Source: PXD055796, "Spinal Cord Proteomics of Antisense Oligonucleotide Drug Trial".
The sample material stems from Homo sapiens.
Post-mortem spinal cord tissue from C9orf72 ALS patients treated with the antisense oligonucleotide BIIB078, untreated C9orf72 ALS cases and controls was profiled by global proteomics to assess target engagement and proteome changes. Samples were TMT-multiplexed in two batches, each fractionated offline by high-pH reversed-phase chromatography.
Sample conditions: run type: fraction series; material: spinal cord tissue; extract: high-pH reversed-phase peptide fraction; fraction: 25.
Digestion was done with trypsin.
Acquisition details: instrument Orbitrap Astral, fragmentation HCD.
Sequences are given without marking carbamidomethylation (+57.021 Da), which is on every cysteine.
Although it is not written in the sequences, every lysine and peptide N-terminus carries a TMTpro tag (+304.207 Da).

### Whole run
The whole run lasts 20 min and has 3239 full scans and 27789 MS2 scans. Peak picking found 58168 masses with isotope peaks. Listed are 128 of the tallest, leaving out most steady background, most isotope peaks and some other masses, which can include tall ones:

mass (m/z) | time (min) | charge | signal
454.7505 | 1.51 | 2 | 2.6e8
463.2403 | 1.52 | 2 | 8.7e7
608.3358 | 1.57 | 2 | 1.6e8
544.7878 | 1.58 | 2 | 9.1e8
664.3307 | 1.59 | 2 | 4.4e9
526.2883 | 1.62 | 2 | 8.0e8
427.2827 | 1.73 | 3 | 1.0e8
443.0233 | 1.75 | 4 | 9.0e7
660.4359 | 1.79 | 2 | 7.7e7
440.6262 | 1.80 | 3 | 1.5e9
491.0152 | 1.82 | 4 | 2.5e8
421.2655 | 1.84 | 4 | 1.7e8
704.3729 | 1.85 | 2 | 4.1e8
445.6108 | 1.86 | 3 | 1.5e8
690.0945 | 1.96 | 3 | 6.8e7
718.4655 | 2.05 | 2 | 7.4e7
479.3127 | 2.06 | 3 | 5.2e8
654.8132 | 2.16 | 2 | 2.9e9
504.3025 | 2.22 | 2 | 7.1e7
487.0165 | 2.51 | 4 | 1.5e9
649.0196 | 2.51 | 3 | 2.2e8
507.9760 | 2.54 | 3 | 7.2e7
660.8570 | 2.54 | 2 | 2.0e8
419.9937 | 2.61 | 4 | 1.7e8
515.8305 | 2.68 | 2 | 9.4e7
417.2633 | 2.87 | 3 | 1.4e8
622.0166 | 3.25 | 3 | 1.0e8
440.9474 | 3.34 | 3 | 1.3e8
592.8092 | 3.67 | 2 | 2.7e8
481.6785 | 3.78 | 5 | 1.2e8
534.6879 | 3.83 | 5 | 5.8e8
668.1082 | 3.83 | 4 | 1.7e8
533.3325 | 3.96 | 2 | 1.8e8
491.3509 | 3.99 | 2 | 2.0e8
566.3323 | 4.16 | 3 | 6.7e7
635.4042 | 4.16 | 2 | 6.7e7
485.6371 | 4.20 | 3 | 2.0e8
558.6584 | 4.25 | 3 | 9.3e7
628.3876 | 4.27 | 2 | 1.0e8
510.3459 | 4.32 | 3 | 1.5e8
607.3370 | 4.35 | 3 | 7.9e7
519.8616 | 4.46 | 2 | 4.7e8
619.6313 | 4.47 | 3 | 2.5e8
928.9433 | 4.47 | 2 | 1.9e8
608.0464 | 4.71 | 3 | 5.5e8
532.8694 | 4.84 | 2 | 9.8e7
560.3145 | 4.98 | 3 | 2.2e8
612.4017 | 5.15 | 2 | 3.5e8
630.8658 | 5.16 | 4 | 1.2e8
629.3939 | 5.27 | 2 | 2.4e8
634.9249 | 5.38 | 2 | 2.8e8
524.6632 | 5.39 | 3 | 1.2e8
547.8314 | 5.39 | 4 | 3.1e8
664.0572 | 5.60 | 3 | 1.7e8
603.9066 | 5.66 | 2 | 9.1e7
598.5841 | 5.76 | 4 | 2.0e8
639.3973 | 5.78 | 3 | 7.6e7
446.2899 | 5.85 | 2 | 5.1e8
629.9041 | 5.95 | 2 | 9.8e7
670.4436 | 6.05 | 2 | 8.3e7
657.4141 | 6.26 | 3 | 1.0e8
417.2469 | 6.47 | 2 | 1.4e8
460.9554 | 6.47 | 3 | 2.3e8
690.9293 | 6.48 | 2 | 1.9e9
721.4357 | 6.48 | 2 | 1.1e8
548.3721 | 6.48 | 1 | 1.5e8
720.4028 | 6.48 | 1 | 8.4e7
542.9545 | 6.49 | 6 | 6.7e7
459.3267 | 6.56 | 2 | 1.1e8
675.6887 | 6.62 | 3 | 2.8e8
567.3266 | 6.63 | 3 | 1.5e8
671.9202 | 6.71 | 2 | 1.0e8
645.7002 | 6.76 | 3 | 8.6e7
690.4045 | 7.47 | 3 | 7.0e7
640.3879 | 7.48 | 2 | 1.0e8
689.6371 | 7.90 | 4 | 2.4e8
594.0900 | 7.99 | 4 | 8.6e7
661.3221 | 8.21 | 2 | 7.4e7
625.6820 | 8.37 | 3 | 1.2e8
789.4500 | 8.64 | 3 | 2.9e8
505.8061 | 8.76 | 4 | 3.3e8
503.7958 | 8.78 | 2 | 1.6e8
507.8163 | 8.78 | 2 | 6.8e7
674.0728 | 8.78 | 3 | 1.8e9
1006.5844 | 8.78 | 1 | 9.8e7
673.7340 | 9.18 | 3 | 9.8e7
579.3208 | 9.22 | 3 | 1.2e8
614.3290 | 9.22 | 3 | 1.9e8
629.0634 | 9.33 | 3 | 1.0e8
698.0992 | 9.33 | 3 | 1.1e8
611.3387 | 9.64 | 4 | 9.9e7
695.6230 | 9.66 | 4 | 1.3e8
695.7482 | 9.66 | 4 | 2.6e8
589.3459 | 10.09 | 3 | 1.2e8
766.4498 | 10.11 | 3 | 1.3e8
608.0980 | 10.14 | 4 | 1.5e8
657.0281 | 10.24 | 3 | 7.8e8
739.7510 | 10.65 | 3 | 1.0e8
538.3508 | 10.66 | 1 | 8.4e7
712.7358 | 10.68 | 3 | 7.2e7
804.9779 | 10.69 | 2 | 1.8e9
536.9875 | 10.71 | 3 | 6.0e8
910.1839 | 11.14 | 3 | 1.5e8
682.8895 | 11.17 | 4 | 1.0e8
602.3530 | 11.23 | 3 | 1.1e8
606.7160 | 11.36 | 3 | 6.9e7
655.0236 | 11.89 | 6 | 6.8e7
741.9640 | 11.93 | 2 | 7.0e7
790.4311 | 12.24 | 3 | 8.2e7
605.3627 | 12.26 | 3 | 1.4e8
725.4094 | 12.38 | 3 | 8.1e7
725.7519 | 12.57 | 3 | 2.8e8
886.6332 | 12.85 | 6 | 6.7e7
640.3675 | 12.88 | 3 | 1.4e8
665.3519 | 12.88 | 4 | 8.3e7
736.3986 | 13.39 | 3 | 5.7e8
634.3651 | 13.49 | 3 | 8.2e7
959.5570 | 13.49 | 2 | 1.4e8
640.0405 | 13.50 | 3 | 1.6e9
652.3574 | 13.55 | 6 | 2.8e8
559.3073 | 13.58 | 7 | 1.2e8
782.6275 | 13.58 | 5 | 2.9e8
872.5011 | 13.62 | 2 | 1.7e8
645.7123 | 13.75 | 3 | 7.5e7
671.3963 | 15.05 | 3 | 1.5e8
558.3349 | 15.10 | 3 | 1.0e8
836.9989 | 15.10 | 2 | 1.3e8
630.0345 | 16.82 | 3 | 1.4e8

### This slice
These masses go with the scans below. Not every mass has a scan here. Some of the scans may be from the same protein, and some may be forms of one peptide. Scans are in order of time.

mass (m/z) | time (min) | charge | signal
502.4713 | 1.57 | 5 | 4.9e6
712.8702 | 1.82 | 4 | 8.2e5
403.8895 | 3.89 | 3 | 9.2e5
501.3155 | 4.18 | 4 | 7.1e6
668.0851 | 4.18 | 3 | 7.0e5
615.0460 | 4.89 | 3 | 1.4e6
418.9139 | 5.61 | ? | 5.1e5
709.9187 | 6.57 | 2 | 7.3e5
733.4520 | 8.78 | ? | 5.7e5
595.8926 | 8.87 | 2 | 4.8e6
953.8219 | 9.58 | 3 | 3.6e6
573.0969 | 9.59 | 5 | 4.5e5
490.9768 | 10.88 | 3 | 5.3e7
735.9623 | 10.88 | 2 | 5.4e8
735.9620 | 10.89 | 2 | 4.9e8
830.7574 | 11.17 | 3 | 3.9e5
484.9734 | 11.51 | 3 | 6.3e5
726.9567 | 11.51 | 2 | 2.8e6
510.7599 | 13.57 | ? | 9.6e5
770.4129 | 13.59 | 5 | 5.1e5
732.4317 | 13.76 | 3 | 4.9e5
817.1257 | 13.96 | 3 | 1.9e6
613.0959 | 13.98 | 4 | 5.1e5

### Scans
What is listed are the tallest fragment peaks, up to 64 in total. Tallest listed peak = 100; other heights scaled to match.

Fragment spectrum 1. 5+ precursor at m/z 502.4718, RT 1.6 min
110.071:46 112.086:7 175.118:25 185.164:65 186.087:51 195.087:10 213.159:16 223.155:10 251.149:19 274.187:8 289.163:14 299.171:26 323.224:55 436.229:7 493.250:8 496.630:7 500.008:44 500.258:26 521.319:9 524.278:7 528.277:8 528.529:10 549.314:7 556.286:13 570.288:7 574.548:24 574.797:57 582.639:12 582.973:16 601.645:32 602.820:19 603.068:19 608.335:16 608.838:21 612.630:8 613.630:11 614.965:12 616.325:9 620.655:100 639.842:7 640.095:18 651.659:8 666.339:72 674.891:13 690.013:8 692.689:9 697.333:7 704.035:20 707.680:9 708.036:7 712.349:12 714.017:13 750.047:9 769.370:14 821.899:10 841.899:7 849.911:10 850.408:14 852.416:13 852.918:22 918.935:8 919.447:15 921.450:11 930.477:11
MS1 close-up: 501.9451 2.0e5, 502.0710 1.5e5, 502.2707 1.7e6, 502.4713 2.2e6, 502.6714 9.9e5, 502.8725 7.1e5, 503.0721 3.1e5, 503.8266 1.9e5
Assignment: unknown

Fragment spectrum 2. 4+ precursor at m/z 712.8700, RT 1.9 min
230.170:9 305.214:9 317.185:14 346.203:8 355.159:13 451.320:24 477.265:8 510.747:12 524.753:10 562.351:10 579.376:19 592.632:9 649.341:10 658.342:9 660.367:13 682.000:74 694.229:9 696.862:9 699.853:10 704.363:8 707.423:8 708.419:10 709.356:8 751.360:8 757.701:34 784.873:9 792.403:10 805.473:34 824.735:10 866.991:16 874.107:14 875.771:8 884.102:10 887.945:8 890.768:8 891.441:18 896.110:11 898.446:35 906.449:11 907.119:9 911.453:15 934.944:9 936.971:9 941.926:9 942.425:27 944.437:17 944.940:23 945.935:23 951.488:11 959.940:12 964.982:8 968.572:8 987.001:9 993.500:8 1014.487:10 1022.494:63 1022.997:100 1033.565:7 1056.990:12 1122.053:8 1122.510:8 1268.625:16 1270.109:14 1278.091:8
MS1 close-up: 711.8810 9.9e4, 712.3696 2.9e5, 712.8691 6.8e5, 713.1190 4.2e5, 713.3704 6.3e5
Assignment: GDREEEVERPVSSPGDPEQK (almost certain, 99%)
From: Zinc finger ZZ-type and EF-hand domain-containing protein 1 (ZZEF1, O43149)
Peak assignments: whole tag at 305.214, b(3)^2 at 317.185, y(3)-NH3^2 at 346.203, internal PEQ at 355.159, y(1) at 451.320, b(2) at 477.265, b(6)^2 at 510.747, y(2)-NH3 at 562.351, y(2) at 579.376, b(16)^3 at 682.000, y(3) at 708.419, b(11)-NH3^2 at 792.403, y(4) at 805.473, b(13)^2 at 887.945, b(5) at 891.441, b(15)^2 at 964.982, b(16)^2 at 1022.494, b(16)^2 isotope at 1022.997

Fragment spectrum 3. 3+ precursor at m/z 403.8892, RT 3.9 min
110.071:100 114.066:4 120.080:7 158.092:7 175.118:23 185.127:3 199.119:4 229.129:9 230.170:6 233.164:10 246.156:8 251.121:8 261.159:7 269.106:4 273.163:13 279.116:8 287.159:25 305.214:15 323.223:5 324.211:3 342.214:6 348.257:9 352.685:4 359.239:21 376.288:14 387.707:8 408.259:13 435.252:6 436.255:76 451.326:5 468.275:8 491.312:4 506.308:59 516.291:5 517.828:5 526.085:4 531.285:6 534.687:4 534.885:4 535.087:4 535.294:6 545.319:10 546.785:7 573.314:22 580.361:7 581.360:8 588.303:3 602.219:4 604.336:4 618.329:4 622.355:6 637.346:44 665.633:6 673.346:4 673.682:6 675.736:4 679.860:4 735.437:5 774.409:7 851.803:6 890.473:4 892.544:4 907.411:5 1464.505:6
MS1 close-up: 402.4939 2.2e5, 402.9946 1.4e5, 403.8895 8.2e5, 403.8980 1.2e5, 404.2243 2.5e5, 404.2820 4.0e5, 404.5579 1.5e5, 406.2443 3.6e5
Assignment: MHMFIAR (almost certain, 99%)
From: Zinc finger ZZ-type and EF-hand domain-containing protein 1 (ZZEF1, O43149)
Peak assignments: H immonium at 110.071, F immonium at 120.080, y(1)-NH3 at 158.092, y(1) at 175.118, internal IA at 185.127, y(2)-NH3 at 229.129, internal FI-CO at 233.164, y(2) at 246.156, internal MF-CO at 251.121, internal FI at 261.159, internal HM at 269.106, internal MF at 279.116, b(2)^2 at 287.159, whole tag at 305.214, y(3)-NH3 at 342.214, b(3)^2 at 352.685, y(3) at 359.239, y(6)^2 at 387.707, a(1) at 408.259, b(1) at 436.255, y(4) at 506.308, a(2) at 545.319, b(2) at 573.314, y(5) at 637.346, y(6) at 774.409

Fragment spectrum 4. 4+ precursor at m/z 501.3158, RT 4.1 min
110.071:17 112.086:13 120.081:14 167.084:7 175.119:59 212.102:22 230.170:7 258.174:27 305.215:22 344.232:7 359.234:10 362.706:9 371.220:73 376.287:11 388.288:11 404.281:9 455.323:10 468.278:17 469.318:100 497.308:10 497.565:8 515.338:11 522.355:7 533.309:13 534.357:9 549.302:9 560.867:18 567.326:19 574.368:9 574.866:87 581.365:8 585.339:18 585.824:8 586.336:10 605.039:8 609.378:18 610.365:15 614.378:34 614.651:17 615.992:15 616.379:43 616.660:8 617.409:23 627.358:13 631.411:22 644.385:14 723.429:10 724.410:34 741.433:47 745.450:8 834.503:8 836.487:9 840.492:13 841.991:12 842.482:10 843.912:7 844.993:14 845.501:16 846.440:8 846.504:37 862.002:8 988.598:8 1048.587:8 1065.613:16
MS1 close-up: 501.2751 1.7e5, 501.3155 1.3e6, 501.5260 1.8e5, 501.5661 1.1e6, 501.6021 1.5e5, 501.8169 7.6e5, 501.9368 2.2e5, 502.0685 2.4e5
Assignment: VTKPNIPEAIRR (almost certain, 99%)
From: Erlin-2 (ERLIN2, O94905)
Peak assignments: R-NH3 immonium at 112.086, y(1) at 175.119, internal PN at 212.102, y(4)^2 at 258.174, whole tag at 305.215, y(6)-NH3^2 at 362.706, y(6)^2 at 371.220, a(1) at 376.287, b(1) at 404.281, b(3)^2 at 469.318, y(4) at 515.338, y(9)^2 at 533.309, internal TK at 534.357, internal PEAIR at 567.326, b(5)^2 at 574.866, y(5)-NH3 at 627.358, b(6)^2 at 631.411, y(5) at 644.385, y(6)-H2O at 723.429, y(6)-NH3 at 724.410, y(6) at 741.433, internal TKPN at 745.450, y(9)-NH3 at 1048.587, y(9) at 1065.613

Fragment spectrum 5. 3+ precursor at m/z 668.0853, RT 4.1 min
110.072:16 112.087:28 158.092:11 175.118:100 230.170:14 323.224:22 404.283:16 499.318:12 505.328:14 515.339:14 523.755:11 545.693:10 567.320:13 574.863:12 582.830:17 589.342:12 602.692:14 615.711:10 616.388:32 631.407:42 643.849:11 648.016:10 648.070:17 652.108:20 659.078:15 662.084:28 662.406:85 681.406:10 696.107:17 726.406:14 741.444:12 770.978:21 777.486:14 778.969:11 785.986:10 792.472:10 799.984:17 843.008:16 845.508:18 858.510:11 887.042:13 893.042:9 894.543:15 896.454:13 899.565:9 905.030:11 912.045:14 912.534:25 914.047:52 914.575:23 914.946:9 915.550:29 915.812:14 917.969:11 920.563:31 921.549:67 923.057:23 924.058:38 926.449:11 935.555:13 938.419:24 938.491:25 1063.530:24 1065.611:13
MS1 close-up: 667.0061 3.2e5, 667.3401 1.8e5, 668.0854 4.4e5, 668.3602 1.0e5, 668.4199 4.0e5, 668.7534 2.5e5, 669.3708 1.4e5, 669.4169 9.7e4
The same neutral mass as scan 4, in a different charge state and at about the same time. Recurring here: that scan's b(1), b(5)^2, b(6)^2, y(1), y(4) and y(9).
Assignment: VTKPNIPEAIRR (almost certain, 99%)
From: Erlin-2 (ERLIN2, O94905)
Peak assignments: R-NH3 immonium at 112.087, y(1)-NH3 at 158.092, y(1) at 175.118, b(1) at 404.283, b(2) at 505.328, y(4) at 515.339, internal PEAIR at 567.320, b(5)^2 at 574.863, b(6)^2 at 631.407, precursor-H2O^3 at 662.084, precursor-NH3^3 at 662.406, y(11)^2 at 799.984, y(9) at 1065.611

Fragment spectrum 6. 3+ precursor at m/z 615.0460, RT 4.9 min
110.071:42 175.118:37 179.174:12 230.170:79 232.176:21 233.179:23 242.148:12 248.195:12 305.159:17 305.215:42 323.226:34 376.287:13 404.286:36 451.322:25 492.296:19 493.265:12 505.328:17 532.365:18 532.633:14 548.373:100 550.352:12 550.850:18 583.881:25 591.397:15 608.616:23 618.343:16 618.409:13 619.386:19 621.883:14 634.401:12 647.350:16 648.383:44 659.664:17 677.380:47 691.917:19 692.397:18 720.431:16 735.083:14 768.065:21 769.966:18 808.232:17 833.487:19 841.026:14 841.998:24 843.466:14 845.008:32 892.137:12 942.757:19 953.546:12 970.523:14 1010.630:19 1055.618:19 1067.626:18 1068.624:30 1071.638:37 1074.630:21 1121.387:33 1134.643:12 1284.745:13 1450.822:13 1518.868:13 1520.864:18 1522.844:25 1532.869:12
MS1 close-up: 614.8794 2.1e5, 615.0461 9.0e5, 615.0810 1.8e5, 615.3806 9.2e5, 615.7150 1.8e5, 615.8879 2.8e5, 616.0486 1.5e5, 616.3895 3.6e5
Assignment: VGTDKWPK (almost certain, 98%)
From: Zinc finger ZZ-type and EF-hand domain-containing protein 1 (ZZEF1, O43149)
Peak assignments: whole tag at 305.215, a(1) at 376.287, b(1) at 404.286, y(1) at 451.322, y(2) at 548.373, y(4)^2 at 583.881, b(6)^2 at 648.383, b(4) at 677.380, y(6)^2 at 691.917, y(7)^2 at 720.431

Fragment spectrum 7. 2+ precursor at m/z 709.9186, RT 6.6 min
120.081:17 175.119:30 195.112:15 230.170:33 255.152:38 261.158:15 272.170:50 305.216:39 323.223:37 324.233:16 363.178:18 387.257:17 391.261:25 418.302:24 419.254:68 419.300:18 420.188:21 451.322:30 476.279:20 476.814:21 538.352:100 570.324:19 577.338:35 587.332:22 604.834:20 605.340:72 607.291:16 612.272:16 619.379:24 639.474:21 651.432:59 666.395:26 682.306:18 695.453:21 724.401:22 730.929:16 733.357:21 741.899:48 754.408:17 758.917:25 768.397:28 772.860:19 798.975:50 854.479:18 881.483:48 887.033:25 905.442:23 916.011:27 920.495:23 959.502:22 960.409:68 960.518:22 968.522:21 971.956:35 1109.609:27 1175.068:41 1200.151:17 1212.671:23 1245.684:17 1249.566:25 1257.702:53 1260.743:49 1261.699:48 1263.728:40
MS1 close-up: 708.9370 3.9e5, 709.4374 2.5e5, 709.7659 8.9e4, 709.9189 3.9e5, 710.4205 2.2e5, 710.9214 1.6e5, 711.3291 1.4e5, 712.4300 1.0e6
Assignment: NMFAISK (highly likely, 90%)
From: Ewing's tumor-associated antigen 1 (ETAA1, Q9NY74)
Peak assignments: F immonium at 120.081, a(1) at 391.261, b(1) at 419.254, y(1) at 451.322, y(2) at 538.352, y(3) at 651.432, b(4) at 768.397, b(5) at 881.483, b(6) at 968.522

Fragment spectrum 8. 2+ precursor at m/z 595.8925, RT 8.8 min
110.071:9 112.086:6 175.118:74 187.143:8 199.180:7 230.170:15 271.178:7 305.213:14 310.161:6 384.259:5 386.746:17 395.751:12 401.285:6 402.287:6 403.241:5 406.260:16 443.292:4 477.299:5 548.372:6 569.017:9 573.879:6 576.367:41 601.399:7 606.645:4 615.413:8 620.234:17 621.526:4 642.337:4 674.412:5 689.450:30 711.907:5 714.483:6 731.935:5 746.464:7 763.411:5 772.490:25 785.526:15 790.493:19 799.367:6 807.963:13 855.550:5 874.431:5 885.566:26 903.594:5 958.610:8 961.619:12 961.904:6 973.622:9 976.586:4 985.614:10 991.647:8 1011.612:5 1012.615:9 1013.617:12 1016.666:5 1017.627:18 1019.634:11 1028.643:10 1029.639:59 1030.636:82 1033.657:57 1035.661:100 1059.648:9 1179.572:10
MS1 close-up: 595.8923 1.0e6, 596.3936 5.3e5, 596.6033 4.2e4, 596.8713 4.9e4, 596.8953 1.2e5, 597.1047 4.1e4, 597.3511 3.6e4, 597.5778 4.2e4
Assignment: TAVLTLIR (almost certain, 99%)
From: Transforming acidic coiled-coil-containing protein 1 (TACC1, O75410)
Peak assignments: R-NH3 immonium at 112.086, y(1) at 175.118, y(2)-NH3 at 271.178, whole tag at 305.213, y(3)-NH3 at 384.259, y(3) at 401.285, b(1) at 406.260, b(2) at 477.299, a(3) at 548.372, b(3) at 576.367, y(5) at 615.413, b(4) at 689.450, y(6) at 714.483, b(5)-H2O at 772.490, y(7) at 785.526, b(5) at 790.493, b(6)-H2O at 885.566, b(6) at 903.594, b(7) at 1016.666

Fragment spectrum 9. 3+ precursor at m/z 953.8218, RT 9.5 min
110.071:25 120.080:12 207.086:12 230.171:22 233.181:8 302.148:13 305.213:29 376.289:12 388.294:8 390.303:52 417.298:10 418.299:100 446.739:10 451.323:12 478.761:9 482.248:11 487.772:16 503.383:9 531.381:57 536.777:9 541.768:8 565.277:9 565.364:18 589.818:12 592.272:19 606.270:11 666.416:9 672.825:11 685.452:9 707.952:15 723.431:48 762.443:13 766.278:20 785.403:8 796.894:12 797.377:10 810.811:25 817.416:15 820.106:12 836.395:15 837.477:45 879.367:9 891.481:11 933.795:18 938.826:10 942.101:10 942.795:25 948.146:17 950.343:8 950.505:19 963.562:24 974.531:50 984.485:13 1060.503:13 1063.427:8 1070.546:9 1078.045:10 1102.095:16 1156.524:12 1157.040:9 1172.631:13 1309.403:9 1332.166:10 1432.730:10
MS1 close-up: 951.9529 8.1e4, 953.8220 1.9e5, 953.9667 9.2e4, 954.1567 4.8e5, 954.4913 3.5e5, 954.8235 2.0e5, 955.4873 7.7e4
Assignment: IIPGFMCQGGDFTRHN[Deamidated]GTGGK (about even, 50%) / IIPGFMCQ[Deamidated]GGDFTRHNGTGGK (about even, 40%)
From: Peptidyl-prolyl cis-trans isomerase A (PPIA, P62937)
Peak assignments, taking the likeliest candidate: H immonium at 110.071, F immonium at 120.080, internal PGF at 302.148, whole tag at 305.213, a(1) at 390.303, b(1) at 418.299, y(1) at 451.323, a(2) at 503.383, b(2) at 531.381, y(3) at 565.364, y(4) at 666.416, b(4) at 685.452, y(5) at 723.431, precursor-NH3^3 at 948.146, b(6) at 963.562, b(16)-NH3^2 at 1060.503, y(19)-NH3^2 at 1156.524

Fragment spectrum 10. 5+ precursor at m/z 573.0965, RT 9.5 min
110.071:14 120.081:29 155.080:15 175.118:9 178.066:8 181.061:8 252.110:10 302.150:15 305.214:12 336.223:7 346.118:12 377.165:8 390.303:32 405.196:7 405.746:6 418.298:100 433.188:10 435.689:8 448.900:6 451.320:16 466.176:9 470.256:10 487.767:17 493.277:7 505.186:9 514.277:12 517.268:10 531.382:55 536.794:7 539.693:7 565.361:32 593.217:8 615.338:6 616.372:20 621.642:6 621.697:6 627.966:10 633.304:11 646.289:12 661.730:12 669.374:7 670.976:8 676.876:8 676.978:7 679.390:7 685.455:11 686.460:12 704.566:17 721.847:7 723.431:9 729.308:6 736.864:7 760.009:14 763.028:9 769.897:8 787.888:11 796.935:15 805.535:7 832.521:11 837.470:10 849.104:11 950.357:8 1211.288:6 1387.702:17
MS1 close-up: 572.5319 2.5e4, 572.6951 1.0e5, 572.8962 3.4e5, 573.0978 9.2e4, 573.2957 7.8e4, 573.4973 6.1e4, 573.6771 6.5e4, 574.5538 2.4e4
Assignment: IIPGFMCQ[Deamidated]GGDFTRHNGTGGK via the M+2 peak (about even, 55%) / IIPGFMCQGGDFTRHN[Deamidated]GTGGK via the M+2 peak (less likely, 30%)
From: Peptidyl-prolyl cis-trans isomerase A (PPIA, P62937)
Peak assignments, taking the likeliest candidate: H immonium at 110.071, F immonium at 120.081, internal PG at 155.080, internal HN at 252.110, internal PGF at 302.150, whole tag at 305.214, a(1) at 390.303, b(1) at 418.298, internal PGFM at 433.188, y(1) at 451.320, y(7)^2 at 487.767, b(2) at 531.382, y(3) at 565.361, internal PGFMC at 593.217, b(4) at 685.455, b(4) isotope at 686.460, y(5) at 723.431, b(5) at 832.521, y(6) at 837.470

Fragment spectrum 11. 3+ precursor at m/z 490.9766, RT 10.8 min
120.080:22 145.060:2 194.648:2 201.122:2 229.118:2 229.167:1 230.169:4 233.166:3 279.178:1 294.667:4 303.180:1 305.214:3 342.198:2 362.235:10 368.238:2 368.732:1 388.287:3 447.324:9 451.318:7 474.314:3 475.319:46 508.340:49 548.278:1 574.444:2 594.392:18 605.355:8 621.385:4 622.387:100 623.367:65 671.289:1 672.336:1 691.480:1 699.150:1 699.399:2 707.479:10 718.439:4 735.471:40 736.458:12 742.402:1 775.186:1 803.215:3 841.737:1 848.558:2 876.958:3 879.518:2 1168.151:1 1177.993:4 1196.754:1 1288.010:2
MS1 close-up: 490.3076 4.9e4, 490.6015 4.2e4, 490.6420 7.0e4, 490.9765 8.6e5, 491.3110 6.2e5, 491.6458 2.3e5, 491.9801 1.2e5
Assignment: GLFIIDGK (almost certain, 99%)
From: Peroxiredoxin-2 (PRDX2, P32119)
Peak assignments: F immonium at 120.080, internal ID-CO at 201.122, internal ID at 229.118, y(3)-H2O^2 at 303.180, whole tag at 305.214, b(1) at 362.235, y(4)^2 at 368.732, a(2) at 447.324, y(1) at 451.318, b(2) at 475.319, y(2) at 508.340, a(3) at 594.392, y(3)-H2O at 605.355, b(3) at 622.387, y(3) at 623.367, a(4) at 707.479, y(4)-H2O at 718.439, b(4) at 735.471, y(4) at 736.458, b(5) at 848.558

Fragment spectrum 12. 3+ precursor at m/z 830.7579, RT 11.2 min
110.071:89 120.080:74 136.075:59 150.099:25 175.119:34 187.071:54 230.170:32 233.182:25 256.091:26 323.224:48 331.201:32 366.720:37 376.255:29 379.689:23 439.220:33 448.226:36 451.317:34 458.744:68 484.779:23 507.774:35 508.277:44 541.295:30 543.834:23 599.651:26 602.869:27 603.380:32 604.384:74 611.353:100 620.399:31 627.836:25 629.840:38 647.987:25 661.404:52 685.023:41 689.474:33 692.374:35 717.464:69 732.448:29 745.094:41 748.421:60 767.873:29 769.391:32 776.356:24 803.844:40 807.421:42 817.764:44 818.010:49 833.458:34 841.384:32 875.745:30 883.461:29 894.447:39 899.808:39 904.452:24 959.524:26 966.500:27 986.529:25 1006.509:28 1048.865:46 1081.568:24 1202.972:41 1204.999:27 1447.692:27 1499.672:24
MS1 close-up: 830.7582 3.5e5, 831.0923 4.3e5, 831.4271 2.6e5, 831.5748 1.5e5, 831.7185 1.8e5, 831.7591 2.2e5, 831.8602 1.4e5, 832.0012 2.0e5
Assignment: GLWADCVMATGLYHCK (about even, 55%)
From: Claudin-11 (CLDN11, O75508), if the peptide is right
Peak assignments: H immonium at 110.071, Y immonium at 136.075, y(1) at 451.317, y(6)^2 at 541.295, y(2) at 611.353, b(3) at 661.404, b(4) at 732.448, y(3) at 748.421, y(4)-NH3 at 894.447, y(6) at 1081.568

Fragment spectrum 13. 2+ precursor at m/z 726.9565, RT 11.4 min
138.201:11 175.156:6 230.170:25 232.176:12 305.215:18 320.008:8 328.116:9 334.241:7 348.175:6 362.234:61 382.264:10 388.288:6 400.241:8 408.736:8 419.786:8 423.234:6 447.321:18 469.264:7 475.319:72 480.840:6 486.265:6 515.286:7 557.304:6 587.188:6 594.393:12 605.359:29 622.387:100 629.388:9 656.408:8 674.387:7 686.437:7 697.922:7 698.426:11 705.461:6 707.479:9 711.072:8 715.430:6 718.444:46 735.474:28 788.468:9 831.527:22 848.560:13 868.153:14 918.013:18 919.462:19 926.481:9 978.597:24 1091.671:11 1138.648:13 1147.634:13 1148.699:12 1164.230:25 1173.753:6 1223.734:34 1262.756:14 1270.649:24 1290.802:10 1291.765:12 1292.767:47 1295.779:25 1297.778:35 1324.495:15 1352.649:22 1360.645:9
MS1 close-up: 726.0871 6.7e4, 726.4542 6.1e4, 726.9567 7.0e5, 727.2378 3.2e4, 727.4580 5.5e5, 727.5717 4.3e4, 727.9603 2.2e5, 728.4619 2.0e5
Against scan 11, the neutral mass is about 18.01 Da lighter. Recurring here: scan 11's b(1), b(2), b(3), b(4) and b(5). Shifted by that mass: that scan's y(3) to 605.359, y(4) to 718.444.
Assignment: GLFIID[Dehydrated]GK (highly likely, 90%)
From: Peroxiredoxin-2 (PRDX2, P32119)
Peak assignments: whole tag at 305.215, a(1) at 334.241, b(1) at 362.234, a(2) at 447.321, b(2) at 475.319, a(3) at 594.393, y(3) at 605.359, b(3) at 622.387, a(4) at 707.479, y(4) at 718.444, b(4) at 735.474, y(5) at 831.527, b(5) at 848.560, y(6) at 978.597, y(7) at 1091.671

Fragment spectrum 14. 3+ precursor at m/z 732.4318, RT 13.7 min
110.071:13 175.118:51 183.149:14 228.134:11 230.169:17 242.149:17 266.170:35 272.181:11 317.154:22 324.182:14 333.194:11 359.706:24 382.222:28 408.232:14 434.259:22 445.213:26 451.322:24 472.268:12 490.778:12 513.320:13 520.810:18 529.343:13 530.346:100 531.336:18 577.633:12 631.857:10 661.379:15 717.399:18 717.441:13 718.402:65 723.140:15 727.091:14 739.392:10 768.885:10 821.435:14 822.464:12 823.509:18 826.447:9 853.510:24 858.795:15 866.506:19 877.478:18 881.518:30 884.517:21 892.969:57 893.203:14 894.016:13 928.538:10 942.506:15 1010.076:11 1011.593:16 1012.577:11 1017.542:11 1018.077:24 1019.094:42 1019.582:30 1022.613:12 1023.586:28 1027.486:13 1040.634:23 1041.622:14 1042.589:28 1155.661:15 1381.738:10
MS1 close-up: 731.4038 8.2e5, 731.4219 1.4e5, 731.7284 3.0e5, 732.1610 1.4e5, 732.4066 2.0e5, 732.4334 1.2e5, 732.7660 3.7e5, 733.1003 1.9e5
Assignment: EGGLGPLNIPLLADVTRR (almost certain, 99%)
From: Peroxiredoxin-2 (PRDX2, P32119)
Peak assignments: y(1) at 175.118, internal GGL at 228.134, y(4)^2 at 266.170, b(1) at 434.259, y(4)-H2O at 513.320, y(9)^2 at 520.810, y(4) at 531.336, b(4) at 661.379, y(6) at 717.399, b(5) at 718.402, y(17)^2 at 881.518, b(7) at 928.538, y(9)-H2O at 1022.613, y(9)-NH3 at 1023.586, y(9) at 1040.634, b(8) at 1042.589, b(9) at 1155.661

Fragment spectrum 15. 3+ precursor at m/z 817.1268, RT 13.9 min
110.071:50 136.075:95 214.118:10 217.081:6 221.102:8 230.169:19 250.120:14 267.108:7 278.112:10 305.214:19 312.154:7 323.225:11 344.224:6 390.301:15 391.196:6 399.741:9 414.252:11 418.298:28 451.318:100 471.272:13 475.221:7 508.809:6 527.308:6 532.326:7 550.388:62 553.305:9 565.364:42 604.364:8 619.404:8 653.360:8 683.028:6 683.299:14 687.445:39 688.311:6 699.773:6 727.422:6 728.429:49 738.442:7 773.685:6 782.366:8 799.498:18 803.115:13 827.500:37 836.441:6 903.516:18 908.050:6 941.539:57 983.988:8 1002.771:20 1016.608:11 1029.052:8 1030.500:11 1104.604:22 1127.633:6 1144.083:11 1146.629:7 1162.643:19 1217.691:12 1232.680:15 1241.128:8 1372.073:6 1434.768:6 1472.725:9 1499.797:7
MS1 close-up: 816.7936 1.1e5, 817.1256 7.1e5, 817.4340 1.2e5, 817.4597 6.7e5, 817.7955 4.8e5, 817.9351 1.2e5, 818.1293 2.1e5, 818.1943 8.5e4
Assignment: IFYVNYLSELSEHVK (almost certain, 99%)
From: Rho GTPase-activating protein 1 (ARHGAP1, Q07960)
Peak assignments: H immonium at 110.071, Y immonium at 136.075, internal VN at 214.118, internal SE at 217.081, internal NY-CO at 250.120, internal EH at 267.108, internal NY at 278.112, whole tag at 305.214, y(3)^2 at 344.224, a(1) at 390.301, internal NYL at 391.196, y(4)-H2O^2 at 399.741, b(1) at 418.298, y(1) at 451.318, y(6)^2 at 508.809, y(2) at 550.388, b(2) at 565.364, y(3) at 687.445, b(3) at 728.429, a(4) at 799.498, b(4) at 827.500, y(5) at 903.516, b(5) at 941.539, y(6) at 1016.608, b(6) at 1104.604, y(7)-H2O at 1127.633, b(7) at 1217.691, y(8) at 1232.680

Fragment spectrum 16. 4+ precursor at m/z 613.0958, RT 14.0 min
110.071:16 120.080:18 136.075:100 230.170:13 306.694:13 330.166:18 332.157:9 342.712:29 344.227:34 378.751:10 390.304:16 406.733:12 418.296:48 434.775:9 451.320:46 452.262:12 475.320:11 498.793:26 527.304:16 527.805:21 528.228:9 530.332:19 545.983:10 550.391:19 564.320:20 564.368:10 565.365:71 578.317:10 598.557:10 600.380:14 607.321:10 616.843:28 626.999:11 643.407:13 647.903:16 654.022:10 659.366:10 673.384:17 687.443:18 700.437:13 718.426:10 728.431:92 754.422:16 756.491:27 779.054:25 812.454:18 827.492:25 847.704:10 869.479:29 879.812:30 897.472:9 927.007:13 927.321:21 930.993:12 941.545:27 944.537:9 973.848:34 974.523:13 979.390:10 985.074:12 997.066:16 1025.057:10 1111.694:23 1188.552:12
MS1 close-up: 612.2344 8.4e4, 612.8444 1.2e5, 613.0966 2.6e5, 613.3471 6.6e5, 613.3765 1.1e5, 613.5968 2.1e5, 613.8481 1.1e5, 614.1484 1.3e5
Same neutral mass as scan 15, in a different charge state and at about the same time. Recurring here: that scan's b(2), b(3), b(4), b(5), y(1), y(2), y(3) and y(3)^2.
Assignment: IFYVNYLSELSEHVK (almost certain, 99%)
From: Rho GTPase-activating protein 1 (ARHGAP1, Q07960)
Peak assignments: H immonium at 110.071, F immonium at 120.080, Y immonium at 136.075, internal LSE at 330.166, y(3)^2 at 344.227, a(1) at 390.304, b(1) at 418.296, y(1) at 451.320, y(5)^2 at 452.262, y(2) at 550.391, y(7)-H2O^2 at 564.320, b(2) at 565.365, y(8)^2 at 616.843, y(9)^2 at 673.384, y(3) at 687.443, a(3) at 700.437, b(3) at 728.431, b(4) at 827.492, b(5) at 941.545

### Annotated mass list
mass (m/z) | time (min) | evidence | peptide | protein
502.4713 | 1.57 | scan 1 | not assigned | -
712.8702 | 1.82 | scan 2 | GDREEEVERPVSSPGDPEQK | ZZEF1
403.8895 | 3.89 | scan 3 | MHMFIAR | ZZEF1
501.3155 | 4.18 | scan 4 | VTKPNIPEAIRR | ERLIN2
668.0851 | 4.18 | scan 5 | VTKPNIPEAIRR | ERLIN2
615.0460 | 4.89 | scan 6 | VGTDKWPK | ZZEF1
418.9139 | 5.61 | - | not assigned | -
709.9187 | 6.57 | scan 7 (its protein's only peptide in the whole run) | NMFAISK | ETAA1 (rests on one peptide)
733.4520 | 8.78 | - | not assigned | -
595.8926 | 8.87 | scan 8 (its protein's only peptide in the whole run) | TAVLTLIR | TACC1 (rests on one peptide)
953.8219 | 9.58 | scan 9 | IIPGFMCQGGDFTRHN[Deamidated]GTGGK (uncertain) | PPIA
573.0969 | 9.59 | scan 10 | IIPGFMCQ[Deamidated]GGDFTRHNGTGGK via the M+2 peak (uncertain) | PPIA
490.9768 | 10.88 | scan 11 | GLFIIDGK | PRDX2
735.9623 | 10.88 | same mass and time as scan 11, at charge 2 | GLFIIDGK | PRDX2
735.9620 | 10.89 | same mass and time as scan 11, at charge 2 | GLFIIDGK | PRDX2
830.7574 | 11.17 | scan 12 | GLWADCVMATGLYHCK (uncertain) | CLDN11, if the peptide is right
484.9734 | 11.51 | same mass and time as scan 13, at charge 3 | GLFIID[Dehydrated]GK | PRDX2
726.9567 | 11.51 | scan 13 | GLFIID[Dehydrated]GK | PRDX2
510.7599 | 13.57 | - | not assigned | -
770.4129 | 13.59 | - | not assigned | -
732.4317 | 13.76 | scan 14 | EGGLGPLNIPLLADVTRR | PRDX2
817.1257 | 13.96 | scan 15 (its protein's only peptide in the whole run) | IFYVNYLSELSEHVK | ARHGAP1 (rests on one peptide)
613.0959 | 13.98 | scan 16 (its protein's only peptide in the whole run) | IFYVNYLSELSEHVK | ARHGAP1 (rests on one peptide)

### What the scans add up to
- Scans 2, 3 and 6: 3 peptides of Zinc finger ZZ-type and EF-hand domain-containing protein 1 (ZZEF1, O43149). These scans cover residues 1154-1161, 1766-1772 and 2432-2451 of its 2961 residues.
- Scans 11, 13 and 14: 2 peptides of Peroxiredoxin-2 (PRDX2, P32119). These scans cover residues 93-110 and 128-135 of its 198 residues.